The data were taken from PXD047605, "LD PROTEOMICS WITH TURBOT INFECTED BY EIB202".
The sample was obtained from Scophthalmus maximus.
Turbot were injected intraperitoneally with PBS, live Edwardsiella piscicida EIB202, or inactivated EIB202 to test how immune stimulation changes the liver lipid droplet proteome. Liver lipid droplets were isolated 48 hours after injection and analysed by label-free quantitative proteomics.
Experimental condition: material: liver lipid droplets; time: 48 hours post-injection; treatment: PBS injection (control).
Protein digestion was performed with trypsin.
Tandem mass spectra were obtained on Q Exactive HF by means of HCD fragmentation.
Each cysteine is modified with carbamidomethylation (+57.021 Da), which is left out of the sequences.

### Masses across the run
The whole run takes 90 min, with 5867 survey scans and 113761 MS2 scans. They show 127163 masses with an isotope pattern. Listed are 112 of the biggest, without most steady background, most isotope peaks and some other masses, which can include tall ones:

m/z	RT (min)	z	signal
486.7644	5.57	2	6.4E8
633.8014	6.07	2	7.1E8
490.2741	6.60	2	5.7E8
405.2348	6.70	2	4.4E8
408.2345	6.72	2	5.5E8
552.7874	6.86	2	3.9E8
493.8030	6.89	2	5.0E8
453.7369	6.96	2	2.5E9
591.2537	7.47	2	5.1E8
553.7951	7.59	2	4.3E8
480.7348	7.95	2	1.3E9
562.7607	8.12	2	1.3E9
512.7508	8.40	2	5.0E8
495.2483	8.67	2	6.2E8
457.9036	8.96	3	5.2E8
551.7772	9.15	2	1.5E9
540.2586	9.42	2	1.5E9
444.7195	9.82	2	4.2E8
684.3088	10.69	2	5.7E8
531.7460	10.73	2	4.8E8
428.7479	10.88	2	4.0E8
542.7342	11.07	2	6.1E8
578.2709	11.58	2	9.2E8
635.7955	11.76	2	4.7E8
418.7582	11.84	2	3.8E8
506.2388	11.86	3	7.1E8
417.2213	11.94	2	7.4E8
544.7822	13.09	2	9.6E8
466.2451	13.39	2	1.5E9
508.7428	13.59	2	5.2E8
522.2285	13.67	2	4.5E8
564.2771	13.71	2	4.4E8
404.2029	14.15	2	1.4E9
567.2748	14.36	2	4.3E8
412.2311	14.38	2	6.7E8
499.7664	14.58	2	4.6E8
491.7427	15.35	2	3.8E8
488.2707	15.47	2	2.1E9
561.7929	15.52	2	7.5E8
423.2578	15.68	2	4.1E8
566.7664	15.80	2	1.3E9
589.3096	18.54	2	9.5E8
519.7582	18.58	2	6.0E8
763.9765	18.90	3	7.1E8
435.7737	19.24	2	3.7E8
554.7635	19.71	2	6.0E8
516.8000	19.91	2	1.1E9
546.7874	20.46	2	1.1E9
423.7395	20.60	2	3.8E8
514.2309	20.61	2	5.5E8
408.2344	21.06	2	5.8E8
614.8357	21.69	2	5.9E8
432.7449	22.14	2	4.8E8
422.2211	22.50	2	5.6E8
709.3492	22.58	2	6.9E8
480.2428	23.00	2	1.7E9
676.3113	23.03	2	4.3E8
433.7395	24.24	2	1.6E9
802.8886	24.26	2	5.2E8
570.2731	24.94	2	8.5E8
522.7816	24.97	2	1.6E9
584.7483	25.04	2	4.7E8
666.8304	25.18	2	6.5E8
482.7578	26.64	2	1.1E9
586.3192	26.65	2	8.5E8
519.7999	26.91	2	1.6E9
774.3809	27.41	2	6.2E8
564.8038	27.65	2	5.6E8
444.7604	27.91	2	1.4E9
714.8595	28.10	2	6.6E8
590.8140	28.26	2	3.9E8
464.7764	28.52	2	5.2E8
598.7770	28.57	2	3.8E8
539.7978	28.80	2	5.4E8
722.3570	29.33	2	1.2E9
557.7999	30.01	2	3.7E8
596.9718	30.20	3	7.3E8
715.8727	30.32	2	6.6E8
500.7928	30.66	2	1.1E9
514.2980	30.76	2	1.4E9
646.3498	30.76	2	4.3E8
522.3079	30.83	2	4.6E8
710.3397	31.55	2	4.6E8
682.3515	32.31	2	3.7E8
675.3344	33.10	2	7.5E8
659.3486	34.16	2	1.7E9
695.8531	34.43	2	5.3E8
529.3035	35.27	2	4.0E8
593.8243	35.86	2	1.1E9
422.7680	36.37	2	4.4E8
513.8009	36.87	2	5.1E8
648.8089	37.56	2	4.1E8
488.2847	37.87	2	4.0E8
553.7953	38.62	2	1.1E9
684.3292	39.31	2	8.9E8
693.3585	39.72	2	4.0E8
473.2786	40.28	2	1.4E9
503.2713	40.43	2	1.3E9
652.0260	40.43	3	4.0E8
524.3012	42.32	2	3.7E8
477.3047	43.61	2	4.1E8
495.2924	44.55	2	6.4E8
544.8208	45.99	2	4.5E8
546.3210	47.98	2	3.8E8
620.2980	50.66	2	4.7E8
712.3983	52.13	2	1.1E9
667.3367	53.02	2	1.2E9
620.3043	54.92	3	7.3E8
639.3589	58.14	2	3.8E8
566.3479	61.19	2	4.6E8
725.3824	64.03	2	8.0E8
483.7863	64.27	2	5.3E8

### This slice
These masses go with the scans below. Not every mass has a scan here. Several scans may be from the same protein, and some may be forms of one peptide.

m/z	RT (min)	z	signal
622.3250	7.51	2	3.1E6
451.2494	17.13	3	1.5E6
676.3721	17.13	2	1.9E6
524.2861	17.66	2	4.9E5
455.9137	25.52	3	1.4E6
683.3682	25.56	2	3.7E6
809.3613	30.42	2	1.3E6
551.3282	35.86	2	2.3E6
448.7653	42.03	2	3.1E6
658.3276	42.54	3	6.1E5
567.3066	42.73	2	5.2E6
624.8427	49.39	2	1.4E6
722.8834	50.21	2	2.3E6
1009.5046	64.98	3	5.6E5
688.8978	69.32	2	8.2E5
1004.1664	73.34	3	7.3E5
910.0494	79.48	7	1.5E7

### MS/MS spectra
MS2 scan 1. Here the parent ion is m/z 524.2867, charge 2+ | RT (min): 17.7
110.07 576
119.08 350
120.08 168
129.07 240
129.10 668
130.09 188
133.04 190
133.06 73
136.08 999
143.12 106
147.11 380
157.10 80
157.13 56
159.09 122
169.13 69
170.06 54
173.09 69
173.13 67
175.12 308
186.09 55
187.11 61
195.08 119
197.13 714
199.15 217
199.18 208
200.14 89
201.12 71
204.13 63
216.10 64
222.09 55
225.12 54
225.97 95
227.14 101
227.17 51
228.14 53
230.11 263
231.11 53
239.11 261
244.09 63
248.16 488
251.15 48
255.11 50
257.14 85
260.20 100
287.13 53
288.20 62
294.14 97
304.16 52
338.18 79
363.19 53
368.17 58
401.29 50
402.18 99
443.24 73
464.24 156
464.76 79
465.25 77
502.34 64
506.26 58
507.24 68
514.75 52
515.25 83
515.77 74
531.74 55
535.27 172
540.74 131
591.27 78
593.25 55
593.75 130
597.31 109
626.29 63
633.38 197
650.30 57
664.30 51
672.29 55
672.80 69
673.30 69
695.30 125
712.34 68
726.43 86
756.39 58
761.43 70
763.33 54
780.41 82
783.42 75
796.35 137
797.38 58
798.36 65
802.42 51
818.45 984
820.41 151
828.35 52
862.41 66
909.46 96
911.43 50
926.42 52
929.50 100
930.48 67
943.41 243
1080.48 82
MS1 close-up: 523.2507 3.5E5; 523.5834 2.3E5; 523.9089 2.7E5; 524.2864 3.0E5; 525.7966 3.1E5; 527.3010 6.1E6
Best match: TQGQMTIIR
How sure: firm
Runners-up: nothing close
Assigned peaks: 818.45 (y7), 175.12 (y1), 230.11 (b2), 633.38 (y5), 929.50 (y8-NH3), 464.76 (y8-H2O++), 465.25 (y8-NH3++), 515.77 (precursor-NH3++), 761.43 (y6), 502.34 (y4), 288.20 (y2), 287.13 (b3), 401.29 (y3)

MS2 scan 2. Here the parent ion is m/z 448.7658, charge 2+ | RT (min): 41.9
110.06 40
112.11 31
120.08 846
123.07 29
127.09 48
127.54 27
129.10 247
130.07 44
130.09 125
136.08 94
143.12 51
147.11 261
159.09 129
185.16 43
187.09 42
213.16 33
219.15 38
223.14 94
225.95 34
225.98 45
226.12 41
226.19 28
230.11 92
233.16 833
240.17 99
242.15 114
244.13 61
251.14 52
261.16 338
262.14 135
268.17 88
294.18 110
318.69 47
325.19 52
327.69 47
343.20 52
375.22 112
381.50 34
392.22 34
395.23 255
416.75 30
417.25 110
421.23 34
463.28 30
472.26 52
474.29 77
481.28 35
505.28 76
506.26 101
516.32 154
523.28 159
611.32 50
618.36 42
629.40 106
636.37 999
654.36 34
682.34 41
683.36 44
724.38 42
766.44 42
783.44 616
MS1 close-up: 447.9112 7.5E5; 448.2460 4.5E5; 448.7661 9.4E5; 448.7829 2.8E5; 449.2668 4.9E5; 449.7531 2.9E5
Best match: LFLQTFK
How sure: firm
Runners-up: nothing close
Assigned peaks: 636.37 (y5), 120.08 (imm(F)), 233.16 (a2), 783.44 (y6), 261.16 (b2), 147.11 (y1), 395.23 (y3), 129.10 (y1-H2O), 523.28 (y4), 130.09 (y1-NH3), 242.15 (internal-LQ), 294.18 (y2), 506.26 (y4-NH3), 230.11 (internal-QT), 505.28 (y4-H2O), 343.20 (internal-LQT), 325.19 (internal-LQT-H2O), 318.69 (y5++), 618.36 (y5-H2O), 392.22 (y6++)

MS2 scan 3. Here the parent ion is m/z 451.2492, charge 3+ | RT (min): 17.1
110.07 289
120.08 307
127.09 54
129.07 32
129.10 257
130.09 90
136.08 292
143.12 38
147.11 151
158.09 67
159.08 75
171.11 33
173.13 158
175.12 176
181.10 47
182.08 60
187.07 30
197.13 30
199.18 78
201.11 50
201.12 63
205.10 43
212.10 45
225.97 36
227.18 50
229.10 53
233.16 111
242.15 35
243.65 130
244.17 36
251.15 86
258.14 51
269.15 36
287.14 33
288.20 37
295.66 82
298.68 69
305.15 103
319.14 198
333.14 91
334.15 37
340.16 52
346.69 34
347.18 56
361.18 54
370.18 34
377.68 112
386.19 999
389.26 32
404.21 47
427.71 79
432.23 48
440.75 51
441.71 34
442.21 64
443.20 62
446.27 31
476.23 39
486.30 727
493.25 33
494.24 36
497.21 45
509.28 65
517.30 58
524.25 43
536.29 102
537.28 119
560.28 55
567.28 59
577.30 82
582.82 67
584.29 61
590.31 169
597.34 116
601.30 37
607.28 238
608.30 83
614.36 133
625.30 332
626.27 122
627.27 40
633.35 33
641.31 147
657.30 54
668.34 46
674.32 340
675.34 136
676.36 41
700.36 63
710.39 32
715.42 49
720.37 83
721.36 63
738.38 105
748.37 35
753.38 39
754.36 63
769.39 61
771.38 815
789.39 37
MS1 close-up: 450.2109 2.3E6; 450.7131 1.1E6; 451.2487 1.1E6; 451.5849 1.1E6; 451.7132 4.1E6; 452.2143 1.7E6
Best match: LHGTDTLQPTLR
How sure: firm
Runners-up: nothing close
Assigned peaks: 486.30 (y4), 625.30 (b6), 110.07 (imm(H)), 607.28 (b6-H2O), 175.12 (y1), 614.36 (y5), 243.65 (y4++), 597.34 (y5-NH3), 738.38 (b7), 251.15 (b2), 720.37 (b7-H2O), 298.68 (y5-H2O++), 158.09 (y1-NH3), 524.25 (b5), 288.20 (y2), 389.26 (y3)

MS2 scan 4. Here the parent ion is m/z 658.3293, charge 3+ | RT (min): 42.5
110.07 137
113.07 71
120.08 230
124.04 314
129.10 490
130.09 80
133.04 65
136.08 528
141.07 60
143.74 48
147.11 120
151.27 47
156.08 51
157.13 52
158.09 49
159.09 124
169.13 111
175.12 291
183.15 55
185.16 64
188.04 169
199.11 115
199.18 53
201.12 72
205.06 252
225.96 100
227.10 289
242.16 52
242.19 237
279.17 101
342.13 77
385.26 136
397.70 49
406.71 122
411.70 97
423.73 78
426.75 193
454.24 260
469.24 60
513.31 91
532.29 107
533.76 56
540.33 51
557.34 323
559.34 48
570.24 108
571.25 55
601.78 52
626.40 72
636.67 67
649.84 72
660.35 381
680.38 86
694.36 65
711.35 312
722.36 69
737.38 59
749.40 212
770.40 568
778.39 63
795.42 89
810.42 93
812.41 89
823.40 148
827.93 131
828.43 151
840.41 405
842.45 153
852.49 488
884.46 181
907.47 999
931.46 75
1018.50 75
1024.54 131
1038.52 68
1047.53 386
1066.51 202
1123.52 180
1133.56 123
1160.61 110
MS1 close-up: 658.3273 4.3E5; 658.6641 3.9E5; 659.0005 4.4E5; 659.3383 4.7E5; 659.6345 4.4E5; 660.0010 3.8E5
Best match: LPRPESCPEPVYELMR
How sure: good
Runners-up: nothing close
Assigned peaks: 907.47 (y7), 136.08 (imm(Y)), 840.41 (b7), 711.35 (y5), 175.12 (y1), 454.24 (y7++), 1066.51 (b9), 1133.56 (y9), 411.70 (b7-H2O++), 810.42 (y6), 812.41 (a7), 680.38 (b6), 1018.50 (y8-H2O), 133.04 (imm(C(cam))), 469.24 (b8++), 533.76 (b9++), 183.15 (a2), 158.09 (y1-NH3)

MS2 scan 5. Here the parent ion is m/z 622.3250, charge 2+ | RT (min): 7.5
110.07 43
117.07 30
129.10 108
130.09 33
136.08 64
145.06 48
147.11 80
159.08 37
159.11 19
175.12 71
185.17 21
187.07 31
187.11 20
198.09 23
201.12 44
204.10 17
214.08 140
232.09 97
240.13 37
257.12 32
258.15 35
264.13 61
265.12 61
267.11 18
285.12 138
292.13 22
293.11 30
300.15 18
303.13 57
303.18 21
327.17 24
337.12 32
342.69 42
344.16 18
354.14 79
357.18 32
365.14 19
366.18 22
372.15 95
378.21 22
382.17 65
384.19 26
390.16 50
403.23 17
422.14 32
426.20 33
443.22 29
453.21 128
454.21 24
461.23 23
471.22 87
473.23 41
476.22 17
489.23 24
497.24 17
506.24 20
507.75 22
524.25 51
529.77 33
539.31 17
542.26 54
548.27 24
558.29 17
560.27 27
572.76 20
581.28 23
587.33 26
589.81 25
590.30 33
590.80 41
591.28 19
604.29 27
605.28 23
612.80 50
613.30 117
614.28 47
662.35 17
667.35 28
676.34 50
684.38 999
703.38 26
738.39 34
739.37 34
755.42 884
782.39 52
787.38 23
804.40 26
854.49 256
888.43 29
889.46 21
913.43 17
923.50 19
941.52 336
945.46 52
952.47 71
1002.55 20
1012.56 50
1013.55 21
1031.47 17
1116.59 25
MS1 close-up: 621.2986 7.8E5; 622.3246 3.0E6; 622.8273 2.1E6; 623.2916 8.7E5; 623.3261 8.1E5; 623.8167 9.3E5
Best match: SGSASVAPANVQR
How sure: firm
Runners-up: nothing close
Assigned peaks: 684.38 (y6), 755.42 (y7), 941.52 (y9), 854.49 (y8), 214.08 (b3-H2O), 285.12 (b4-H2O), 232.09 (b3), 372.15 (b5-H2O), 471.22 (b6-H2O), 175.12 (y1), 303.13 (b4), 542.26 (b7-H2O), 1012.56 (y10), 390.16 (b5), 145.06 (b2), 342.69 (y6++), 240.13 (internal-APA), 159.08 (internal-SA), 258.15 (internal-ASV), 738.39 (y7-NH3), 117.07 (a2), 667.35 (y6-NH3), 560.27 (b7), 587.33 (y5), 489.23 (b6), 461.23 (a6), 378.21 (y7++), 303.18 (y2), 187.11 (internal-SV), 159.11 (internal-SV-CO), 923.50 (y9-H2O), 204.10 (a3)
Probable second peptide in the scan: GEIYGADHGVAR, charge 2, m/z 622.80; its peaks: 187.07 (b2), 300.15 (b3), 539.31 (y5), 591.28 (b6), 782.39 (y8), 945.46 (y9)

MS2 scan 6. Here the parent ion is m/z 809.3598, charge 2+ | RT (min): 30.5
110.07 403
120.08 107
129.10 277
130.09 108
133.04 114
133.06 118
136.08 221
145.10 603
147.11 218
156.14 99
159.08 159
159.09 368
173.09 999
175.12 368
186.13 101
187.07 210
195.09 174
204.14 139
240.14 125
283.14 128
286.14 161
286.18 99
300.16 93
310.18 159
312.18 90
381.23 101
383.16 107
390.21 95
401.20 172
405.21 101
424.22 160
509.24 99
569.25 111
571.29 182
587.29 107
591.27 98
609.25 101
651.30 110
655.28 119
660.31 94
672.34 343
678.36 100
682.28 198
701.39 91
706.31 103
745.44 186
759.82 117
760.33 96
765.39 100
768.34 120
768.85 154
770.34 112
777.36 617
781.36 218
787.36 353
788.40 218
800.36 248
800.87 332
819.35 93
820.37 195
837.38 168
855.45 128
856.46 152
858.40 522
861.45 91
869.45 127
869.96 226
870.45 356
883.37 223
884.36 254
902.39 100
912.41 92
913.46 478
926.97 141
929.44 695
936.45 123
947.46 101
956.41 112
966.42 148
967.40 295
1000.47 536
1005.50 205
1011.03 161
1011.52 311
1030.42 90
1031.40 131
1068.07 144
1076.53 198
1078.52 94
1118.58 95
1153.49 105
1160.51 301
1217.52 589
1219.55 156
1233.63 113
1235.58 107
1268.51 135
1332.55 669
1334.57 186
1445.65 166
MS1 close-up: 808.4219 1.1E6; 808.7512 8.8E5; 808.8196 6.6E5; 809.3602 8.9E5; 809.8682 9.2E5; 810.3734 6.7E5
Best match: TALDGCAAADTFNYK
How sure: good
Runners-up: nothing close
Assigned peaks: 173.09 (b2), 929.44 (y8), 1332.55 (y12), 145.10 (a2), 1217.52 (y11), 1000.47 (y9), 858.40 (y7), 787.36 (y6), 672.34 (y5), 1160.51 (y10), 129.10 (y1-H2O), 800.36 (precursor-H2O++), 136.08 (imm(Y)), 147.11 (y1), 571.29 (y4), 401.20 (b4), 1445.65 (y13), 286.14 (internal-LDG), 424.22 (y3), 310.18 (y2), 133.04 (imm(C(cam))), 770.34 (y6-NH3), 130.09 (y1-NH3), 120.08 (imm(F)), 609.25 (y11++), 286.18 (b3), 760.33 (b8), 300.16 (internal-ALD), 912.41 (y8-NH3)

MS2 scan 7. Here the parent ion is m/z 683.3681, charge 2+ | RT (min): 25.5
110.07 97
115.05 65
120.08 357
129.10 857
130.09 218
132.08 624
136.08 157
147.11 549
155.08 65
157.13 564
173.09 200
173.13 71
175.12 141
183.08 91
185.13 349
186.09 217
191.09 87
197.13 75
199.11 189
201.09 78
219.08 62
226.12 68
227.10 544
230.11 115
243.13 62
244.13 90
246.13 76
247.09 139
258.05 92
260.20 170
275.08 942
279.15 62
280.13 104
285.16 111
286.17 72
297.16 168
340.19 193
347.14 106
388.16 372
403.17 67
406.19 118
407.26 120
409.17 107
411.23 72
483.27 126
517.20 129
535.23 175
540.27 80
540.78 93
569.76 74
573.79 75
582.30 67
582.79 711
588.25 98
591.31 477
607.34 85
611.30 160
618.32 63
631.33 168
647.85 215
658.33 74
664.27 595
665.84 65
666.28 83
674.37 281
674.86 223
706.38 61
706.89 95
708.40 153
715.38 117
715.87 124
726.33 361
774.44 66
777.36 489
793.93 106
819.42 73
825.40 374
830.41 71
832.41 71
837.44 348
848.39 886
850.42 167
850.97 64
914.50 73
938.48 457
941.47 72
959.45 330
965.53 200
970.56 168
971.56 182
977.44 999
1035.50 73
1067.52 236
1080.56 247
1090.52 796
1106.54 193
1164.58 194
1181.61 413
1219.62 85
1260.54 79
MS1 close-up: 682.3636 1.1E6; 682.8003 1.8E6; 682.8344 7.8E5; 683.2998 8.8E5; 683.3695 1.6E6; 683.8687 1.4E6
Best match: ALTDKETAEFLK
How sure: firm
Runners-up: nothing close
Assigned peaks: 129.10 (y1-H2O), 582.79 (y10-NH3++), 157.13 (a2), 147.11 (y1), 591.31 (y10++), 1181.61 (y10), 120.08 (imm(F)), 185.13 (b2), 837.44 (y7), 959.45 (b9), 674.37 (precursor-H2O++), 1080.56 (y9), 674.86 (precursor-NH3++), 130.09 (y1-NH3), 647.85 (y11++), 965.53 (y8), 1164.58 (y10-NH3), 1106.54 (b10), 260.20 (y2), 708.40 (y6), 483.27 (y8++), 407.26 (y3), 540.78 (y9++), 607.34 (y5), 1219.62 (b11), 658.33 (b6), 819.42 (y7-H2O), 286.17 (b3), 941.47 (b9-H2O), 830.41 (b8), 582.30 (y10-H2O++)
Probable second peptide in the scan: NCLEAIEECAR, charge 2, m/z 682.80; its peaks: 175.12 (y1), 275.08 (b2), 388.16 (b3), 406.19 (y3), 535.23 (y4), 588.25 (b5), 664.27 (y5), 777.36 (y6), 848.39 (y7), 977.44 (y8), 1090.52 (y9)

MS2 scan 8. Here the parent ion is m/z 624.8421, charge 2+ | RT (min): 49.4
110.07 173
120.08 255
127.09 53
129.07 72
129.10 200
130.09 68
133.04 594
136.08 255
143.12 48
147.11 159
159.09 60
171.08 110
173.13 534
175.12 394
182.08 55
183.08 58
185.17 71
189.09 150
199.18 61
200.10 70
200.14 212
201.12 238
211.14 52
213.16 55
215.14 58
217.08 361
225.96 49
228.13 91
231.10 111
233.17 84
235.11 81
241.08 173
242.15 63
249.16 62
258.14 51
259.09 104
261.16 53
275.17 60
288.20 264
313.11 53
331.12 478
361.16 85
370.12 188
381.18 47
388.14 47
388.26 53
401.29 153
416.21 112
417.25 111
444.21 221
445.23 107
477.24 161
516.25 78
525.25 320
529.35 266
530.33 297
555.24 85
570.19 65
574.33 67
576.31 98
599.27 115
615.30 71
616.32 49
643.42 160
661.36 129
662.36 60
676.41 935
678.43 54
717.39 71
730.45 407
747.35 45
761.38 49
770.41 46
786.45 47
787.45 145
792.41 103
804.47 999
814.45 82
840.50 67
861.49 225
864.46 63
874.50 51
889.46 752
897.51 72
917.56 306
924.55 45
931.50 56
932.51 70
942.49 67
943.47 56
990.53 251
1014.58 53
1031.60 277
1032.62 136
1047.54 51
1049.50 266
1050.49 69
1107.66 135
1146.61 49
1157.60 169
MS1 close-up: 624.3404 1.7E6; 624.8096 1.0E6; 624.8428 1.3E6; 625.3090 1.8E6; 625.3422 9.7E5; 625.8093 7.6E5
Best match: TDNLQFQLLR selected as M+1
How sure: firm
Runners-up: nothing close
Assigned peaks: 804.47 (y6), 676.41 (y5), 331.12 (b3), 175.12 (y1), 217.08 (b2), 917.56 (y7), 1031.60 (y8), 529.35 (y4), 288.20 (y2), 120.08 (imm(F)), 444.21 (b4), 401.29 (y3), 189.09 (a2), 787.45 (y6-NH3), 416.21 (a4), 555.24 (b5-NH3), 313.11 (b3-H2O), 1014.58 (y8-NH3)

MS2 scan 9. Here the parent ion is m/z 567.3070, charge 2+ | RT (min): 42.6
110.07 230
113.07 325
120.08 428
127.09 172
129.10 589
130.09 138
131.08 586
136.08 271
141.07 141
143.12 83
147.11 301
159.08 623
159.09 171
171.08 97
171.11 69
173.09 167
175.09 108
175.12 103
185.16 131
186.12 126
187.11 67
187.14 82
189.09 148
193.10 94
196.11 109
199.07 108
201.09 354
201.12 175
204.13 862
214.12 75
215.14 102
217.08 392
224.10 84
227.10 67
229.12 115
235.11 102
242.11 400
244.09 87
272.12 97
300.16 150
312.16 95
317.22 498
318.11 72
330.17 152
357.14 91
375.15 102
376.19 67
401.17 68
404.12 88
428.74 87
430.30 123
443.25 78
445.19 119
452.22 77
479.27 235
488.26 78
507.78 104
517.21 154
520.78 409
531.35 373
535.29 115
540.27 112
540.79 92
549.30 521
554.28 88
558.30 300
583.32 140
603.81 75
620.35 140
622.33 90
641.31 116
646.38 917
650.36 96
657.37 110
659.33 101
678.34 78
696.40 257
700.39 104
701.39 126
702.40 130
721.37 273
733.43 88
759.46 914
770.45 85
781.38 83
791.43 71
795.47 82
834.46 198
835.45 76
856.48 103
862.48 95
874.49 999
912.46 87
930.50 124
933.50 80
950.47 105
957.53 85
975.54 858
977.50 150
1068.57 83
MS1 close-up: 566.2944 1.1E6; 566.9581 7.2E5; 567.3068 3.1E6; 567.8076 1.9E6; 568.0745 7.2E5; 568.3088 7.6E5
Best match: GTTDLDTLLGK
How sure: firm
Runners-up: nothing close
Assigned peaks: 874.49 (y8), 646.38 (y6), 759.46 (y7), 204.13 (y2), 975.54 (y9), 159.08 (b2), 129.10 (y1-H2O), 131.08 (a2), 317.22 (y3), 242.11 (b3-H2O), 217.08 (internal-TD), 531.35 (y5), 147.11 (y1), 558.30 (precursor-H2O++), 479.27 (y9-H2O++), 201.12 (internal-DL-CO), 330.17 (internal-TDL), 189.09 (internal-TD-CO), 141.07 (b2-H2O), 130.09 (y1-NH3), 186.12 (y2-H2O), 430.30 (y4), 445.19 (internal-TDLD), 229.12 (internal-DL), 199.07 (internal-TD-H2O), 856.48 (y8-H2O), 215.14 (internal-TL), 375.15 (b4), 312.16 (internal-TDL-H2O), 357.14 (b4-H2O), 912.46 (b9-H2O), 428.74 (y8-H2O++), 957.53 (y9-H2O), 143.12 (internal-LG-CO), 187.14 (internal-TL-CO), 443.25 (internal-LDTL), 171.11 (internal-LG), 187.11 (y2-NH3)
Probable second peptide in the scan: ICDQISDAVLDAHLK, charge 3, m/z 566.62; its peaks: 517.21 (b4), 583.32 (y5), 696.40 (y6), 795.47 (y7), 1068.57 (y10)

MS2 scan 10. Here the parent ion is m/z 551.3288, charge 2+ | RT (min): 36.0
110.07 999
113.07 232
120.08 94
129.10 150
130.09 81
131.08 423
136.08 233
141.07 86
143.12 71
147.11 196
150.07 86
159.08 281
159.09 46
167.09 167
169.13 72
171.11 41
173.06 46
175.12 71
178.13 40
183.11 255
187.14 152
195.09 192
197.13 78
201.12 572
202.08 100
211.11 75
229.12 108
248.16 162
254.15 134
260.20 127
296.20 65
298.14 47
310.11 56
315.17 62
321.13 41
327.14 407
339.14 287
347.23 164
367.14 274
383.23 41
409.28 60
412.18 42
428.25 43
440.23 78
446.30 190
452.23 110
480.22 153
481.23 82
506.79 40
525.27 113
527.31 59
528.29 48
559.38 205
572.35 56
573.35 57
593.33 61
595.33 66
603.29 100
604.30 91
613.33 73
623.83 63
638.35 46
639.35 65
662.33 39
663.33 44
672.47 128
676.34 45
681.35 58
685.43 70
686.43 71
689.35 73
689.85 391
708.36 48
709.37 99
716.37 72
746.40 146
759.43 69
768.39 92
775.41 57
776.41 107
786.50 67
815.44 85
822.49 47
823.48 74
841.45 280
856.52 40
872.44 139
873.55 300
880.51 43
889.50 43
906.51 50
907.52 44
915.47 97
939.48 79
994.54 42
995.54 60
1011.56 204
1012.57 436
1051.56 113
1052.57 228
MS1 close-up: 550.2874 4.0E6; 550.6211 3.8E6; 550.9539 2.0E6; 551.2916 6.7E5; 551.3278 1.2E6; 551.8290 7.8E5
Best match: EVSNLLVVTK
How sure: firm
Runners-up: nothing close
Assigned peaks: 201.12 (a2), 873.55 (y8), 559.38 (y5), 147.11 (y1), 446.30 (y4), 347.23 (y3), 248.16 (y2), 129.10 (y1-H2O), 672.47 (y6), 525.27 (b5-H2O), 229.12 (b2), 130.09 (y1-NH3), 211.11 (b2-H2O), 786.50 (y7), 298.14 (b3-H2O), 638.35 (b6-H2O), 412.18 (b4-H2O), 856.52 (y8-NH3)

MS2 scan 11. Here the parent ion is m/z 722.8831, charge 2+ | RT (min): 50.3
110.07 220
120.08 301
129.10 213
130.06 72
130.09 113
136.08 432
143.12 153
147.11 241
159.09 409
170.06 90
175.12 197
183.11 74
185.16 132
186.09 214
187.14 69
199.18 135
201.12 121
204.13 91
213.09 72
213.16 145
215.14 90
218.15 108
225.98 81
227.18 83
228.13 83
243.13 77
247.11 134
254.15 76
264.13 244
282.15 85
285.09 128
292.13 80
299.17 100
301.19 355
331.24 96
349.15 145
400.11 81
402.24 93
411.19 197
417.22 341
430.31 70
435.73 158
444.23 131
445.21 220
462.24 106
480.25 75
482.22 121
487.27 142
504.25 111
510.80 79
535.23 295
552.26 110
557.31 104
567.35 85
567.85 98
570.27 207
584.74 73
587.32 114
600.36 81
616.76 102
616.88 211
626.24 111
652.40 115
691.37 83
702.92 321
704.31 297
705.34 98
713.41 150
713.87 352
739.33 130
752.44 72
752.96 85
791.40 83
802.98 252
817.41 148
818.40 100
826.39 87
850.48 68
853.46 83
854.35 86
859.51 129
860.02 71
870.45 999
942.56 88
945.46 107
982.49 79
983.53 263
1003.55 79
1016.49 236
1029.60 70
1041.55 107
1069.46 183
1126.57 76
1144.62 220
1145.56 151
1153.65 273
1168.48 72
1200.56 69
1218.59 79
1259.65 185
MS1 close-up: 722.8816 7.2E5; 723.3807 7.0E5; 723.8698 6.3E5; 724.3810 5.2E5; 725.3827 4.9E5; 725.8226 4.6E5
Best match: QYGIIPWNATPGK
How sure: firm
Runners-up: nothing close
Assigned peaks: 870.45 (y8), 136.08 (imm(Y)), 159.09 (imm(W)), 301.19 (y3), 1153.65 (y11), 983.53 (y9), 264.13 (a2), 147.11 (y1), 445.21 (b4-NH3), 129.10 (y1-H2O), 570.27 (internal-PWNAT), 435.73 (y8++), 349.15 (b3), 444.23 (b4-H2O), 587.32 (y6), 130.09 (y1-NH3), 462.24 (b4), 557.31 (b5-H2O), 402.24 (y4), 204.13 (y2), 292.13 (b2), 1126.57 (b10-H2O)
Probable second peptide in the scan: WDDSGNDIIVLAK, charge 2, m/z 723.37; its peaks: 218.15 (y2), 331.24 (y3), 942.56 (y9), 1029.60 (y10), 1144.62 (y11), 1259.65 (y12)

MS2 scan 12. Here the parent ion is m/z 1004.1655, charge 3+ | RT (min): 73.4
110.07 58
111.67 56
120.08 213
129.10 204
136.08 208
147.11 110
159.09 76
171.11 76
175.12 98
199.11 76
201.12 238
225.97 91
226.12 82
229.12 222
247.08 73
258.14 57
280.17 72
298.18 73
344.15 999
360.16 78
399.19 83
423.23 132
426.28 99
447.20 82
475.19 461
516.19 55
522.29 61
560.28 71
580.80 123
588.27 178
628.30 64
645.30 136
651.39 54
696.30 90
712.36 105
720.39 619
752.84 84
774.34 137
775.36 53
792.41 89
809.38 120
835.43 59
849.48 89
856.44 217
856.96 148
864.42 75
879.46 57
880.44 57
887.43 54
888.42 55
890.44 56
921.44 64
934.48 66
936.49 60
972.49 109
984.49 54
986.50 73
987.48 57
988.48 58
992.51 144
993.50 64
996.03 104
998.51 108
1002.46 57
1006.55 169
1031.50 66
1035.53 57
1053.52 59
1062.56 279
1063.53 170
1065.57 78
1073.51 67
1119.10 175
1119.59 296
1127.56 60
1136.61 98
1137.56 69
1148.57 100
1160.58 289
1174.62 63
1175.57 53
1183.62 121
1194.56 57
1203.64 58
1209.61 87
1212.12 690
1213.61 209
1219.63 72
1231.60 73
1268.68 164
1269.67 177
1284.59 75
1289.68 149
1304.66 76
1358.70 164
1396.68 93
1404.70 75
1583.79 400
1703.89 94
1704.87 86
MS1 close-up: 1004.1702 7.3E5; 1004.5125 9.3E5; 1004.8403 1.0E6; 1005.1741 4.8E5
Best match: DIDMLGELDPSIKPQPTPEVDPTVFEK
How sure: good
Runners-up: nothing close
Assigned peaks: 344.15 (b3), 1212.12 (y22++), 720.39 (y6), 475.19 (b4), 1583.79 (y14), 1119.59 (y20++ iso1), 1160.58 (y10), 1062.56 (y19++), 201.12 (a2), 229.12 (b2), 856.44 (y15++), 120.08 (imm(F)), 129.10 (y1-H2O), 588.27 (b5), 1119.10 (y20++), 1063.53 (y9), 1358.70 (y12), 1268.68 (y23++), 774.34 (b7), 645.30 (b6), 423.23 (y3), 580.80 (y10++), 1183.62 (y21++), 147.11 (y1), 998.51 (precursor-NH3+++), 996.03 (y18-H2O++), 426.28 (internal-PSIK), 792.41 (y14++), 447.20 (a4), 226.12 (internal-PQ), 360.16 (internal-IDM), 171.11 (internal-LG), 199.11 (internal-PT), 298.18 (internal-PSI), 247.08 (internal-DM), 280.17 (internal-PSI-H2O), 560.28 (a5), 1137.56 (b21-NH3++), 934.48 (y8), 1174.62 (y21-H2O++), 522.29 (y4), 1053.52 (y19-H2O++), 835.43 (y7), 1002.46 (b9), 258.14 (y2-H2O), 887.43 (b8), 651.39 (internal-PSIKPQ)

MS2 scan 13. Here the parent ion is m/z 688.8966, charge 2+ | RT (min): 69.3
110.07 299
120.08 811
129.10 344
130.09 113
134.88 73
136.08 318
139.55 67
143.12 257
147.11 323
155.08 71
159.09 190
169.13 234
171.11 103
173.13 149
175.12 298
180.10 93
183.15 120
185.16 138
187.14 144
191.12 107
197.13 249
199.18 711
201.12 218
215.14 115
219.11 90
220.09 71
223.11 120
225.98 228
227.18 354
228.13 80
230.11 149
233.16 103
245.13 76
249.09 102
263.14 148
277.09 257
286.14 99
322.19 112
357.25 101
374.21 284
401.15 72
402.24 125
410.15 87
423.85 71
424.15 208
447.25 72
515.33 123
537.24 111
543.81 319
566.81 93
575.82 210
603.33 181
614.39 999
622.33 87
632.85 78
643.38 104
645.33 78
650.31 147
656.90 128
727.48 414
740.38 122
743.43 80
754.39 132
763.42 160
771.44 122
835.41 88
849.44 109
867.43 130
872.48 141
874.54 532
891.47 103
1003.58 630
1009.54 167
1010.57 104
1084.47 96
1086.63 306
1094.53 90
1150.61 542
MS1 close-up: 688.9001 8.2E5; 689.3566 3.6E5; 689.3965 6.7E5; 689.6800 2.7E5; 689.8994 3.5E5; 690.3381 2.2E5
Best match: LIM[Oxidation]EFLPLGSLK
How sure: firm
Runners-up: nothing close
Assigned peaks: 614.39 (y6), 120.08 (imm(F)), 199.18 (a2), 1003.58 (y9), 1150.61 (y10), 874.54 (y8), 727.48 (y7), 227.18 (b2), 129.10 (y1-H2O), 147.11 (y1), 543.81 (y10-CH4SO++), 1086.63 (y10-CH4SO), 374.21 (b3), 143.12 (internal-LG-CO), 277.09 (internal-M[Oxidation]E), 201.12 (internal-SL), 575.82 (y10++), 424.15 (internal-M[Oxidation]EF), 763.42 (b6), 173.13 (internal-SL-CO), 650.31 (b5), 656.90 (precursor-CH4SO++), 130.09 (y1-NH3), 537.24 (internal-IM[Oxidation]EF), 171.11 (internal-LG), 249.09 (internal-M[Oxidation]E-CO), 566.81 (y10-H2O++), 622.33 (a5)

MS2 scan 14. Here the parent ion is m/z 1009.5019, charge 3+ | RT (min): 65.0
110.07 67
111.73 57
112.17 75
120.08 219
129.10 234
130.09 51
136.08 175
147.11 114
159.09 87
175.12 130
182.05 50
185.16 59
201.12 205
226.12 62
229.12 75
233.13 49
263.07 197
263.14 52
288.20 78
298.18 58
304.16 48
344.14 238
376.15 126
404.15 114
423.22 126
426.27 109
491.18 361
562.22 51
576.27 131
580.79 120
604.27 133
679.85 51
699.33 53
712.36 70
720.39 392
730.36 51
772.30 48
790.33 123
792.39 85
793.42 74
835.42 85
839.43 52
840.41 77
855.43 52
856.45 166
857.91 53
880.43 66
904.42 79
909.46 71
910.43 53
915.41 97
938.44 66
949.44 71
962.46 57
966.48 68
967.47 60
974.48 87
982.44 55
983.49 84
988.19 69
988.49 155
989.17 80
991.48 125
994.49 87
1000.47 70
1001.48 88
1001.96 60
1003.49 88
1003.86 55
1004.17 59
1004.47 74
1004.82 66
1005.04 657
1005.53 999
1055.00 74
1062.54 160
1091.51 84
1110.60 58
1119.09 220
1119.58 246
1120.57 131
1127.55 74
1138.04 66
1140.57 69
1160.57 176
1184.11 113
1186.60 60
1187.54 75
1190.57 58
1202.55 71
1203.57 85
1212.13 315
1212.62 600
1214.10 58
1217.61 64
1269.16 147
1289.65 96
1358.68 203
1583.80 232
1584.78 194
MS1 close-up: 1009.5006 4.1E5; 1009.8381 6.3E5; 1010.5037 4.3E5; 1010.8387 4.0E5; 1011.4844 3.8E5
Relative to scan 12, this peptide measures about 16.01 Da heavier. Shared peaks include that scan's y10, y10++, y12, y14, y15++, y19++, y20++ and y22++. Moved by the same mass: that scan's b4 to 491.18, b5 to 604.27.
Best match: DIDM[Oxidation]LGELDPSIKPQPTPEVDPTVFEK
How sure: firm
Runners-up: nothing close
Assigned peaks: 1005.53 (y18++ iso1), 1005.04 (y18++), 1212.62 (y22++ iso1), 720.39 (y6), 491.18 (b4), 1212.13 (y22++), 344.14 (b3), 129.10 (y1-H2O), 1583.80 (y14), 1119.09 (y20++), 120.08 (imm(F)), 201.12 (a2), 1358.68 (y12), 1160.57 (y10), 856.45 (y15++), 1062.54 (y19++), 604.27 (b5), 576.27 (a5), 423.22 (y3), 376.15 (internal-IDM[Oxidation]), 790.33 (b7), 580.79 (y10++), 147.11 (y1), 426.27 (internal-PSIK), 1003.49 (precursor-H2O+++), 792.39 (y14++), 835.42 (y7), 229.12 (b2), 679.85 (y12++), 130.09 (y1-NH3), 772.30 (b7-H2O)

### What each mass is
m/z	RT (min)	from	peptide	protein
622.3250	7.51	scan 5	SGSASVAPANVQR	EF-hand domain-containing protein (A0A6A4SNF9)
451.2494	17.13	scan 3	LHGTDTLQPTLR	Tyrosine-protein kinase (A0A2U9C6E2)
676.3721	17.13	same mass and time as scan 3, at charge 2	LHGTDTLQPTLR	Tyrosine-protein kinase (A0A2U9C6E2)
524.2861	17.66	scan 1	TQGQMTIIR	Tyrosine-protein kinase (A0A2U9C6E2)
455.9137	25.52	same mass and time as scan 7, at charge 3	ALTDKETAEFLK	EF-hand domain-containing protein (A0A6A4SNF9)
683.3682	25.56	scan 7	ALTDKETAEFLK	EF-hand domain-containing protein (A0A6A4SNF9)
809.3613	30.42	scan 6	TALDGCAAADTFNYK	a variant or close relative of EF-hand domain-containing protein (A0A6A4SNF9)
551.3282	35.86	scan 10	EVSNLLVVTK	Tyrosine-protein kinase (A0A2U9C6E2)
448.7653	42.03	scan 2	LFLQTFK	EF-hand domain-containing protein (A0A6A4SNF9)
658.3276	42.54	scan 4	LPRPESCPEPVYELMR	Tyrosine-protein kinase (A0A2U9C6E2)
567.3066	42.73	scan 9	GTTDLDTLLGK	EF-hand domain-containing protein (A0A6A4SNF9)
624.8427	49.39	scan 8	TDNLQFQLLR selected as M+1	Tyrosine-protein kinase (A0A2U9C6E2)
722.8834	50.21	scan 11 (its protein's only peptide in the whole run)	QYGIIPWNATPGK	Neuronal membrane glycoprotein M6-b (A0A6A4S2X5) (rests on one peptide)
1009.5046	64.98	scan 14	DIDM[Oxidation]LGELDPSIKPQPTPEVDPTVFEK	Tyrosine-protein kinase (A0A2U9C6E2)
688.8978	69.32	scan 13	LIM[Oxidation]EFLPLGSLK	Tyrosine-protein kinase (A0A2U9C6E2)
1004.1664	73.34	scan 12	DIDMLGELDPSIKPQPTPEVDPTVFEK	Tyrosine-protein kinase (A0A2U9C6E2)
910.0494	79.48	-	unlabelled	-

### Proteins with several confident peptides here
- Scans 1, 3, 4, 8, 10, 12, 13 and 14: 7 peptides of Tyrosine-protein kinase (SMAX5B_022511, A0A2U9C6E2). These scans cover residues 518-529, 542-551, 559-568, 856-882, 964-975, 1105-1113 and 1124-1139 of its 1171 residues.
- Scans 2, 5, 6, 7 and 9: 5 peptides of EF-hand domain-containing protein (F2P81_014924, A0A6A4SNF9) or of its close relatives.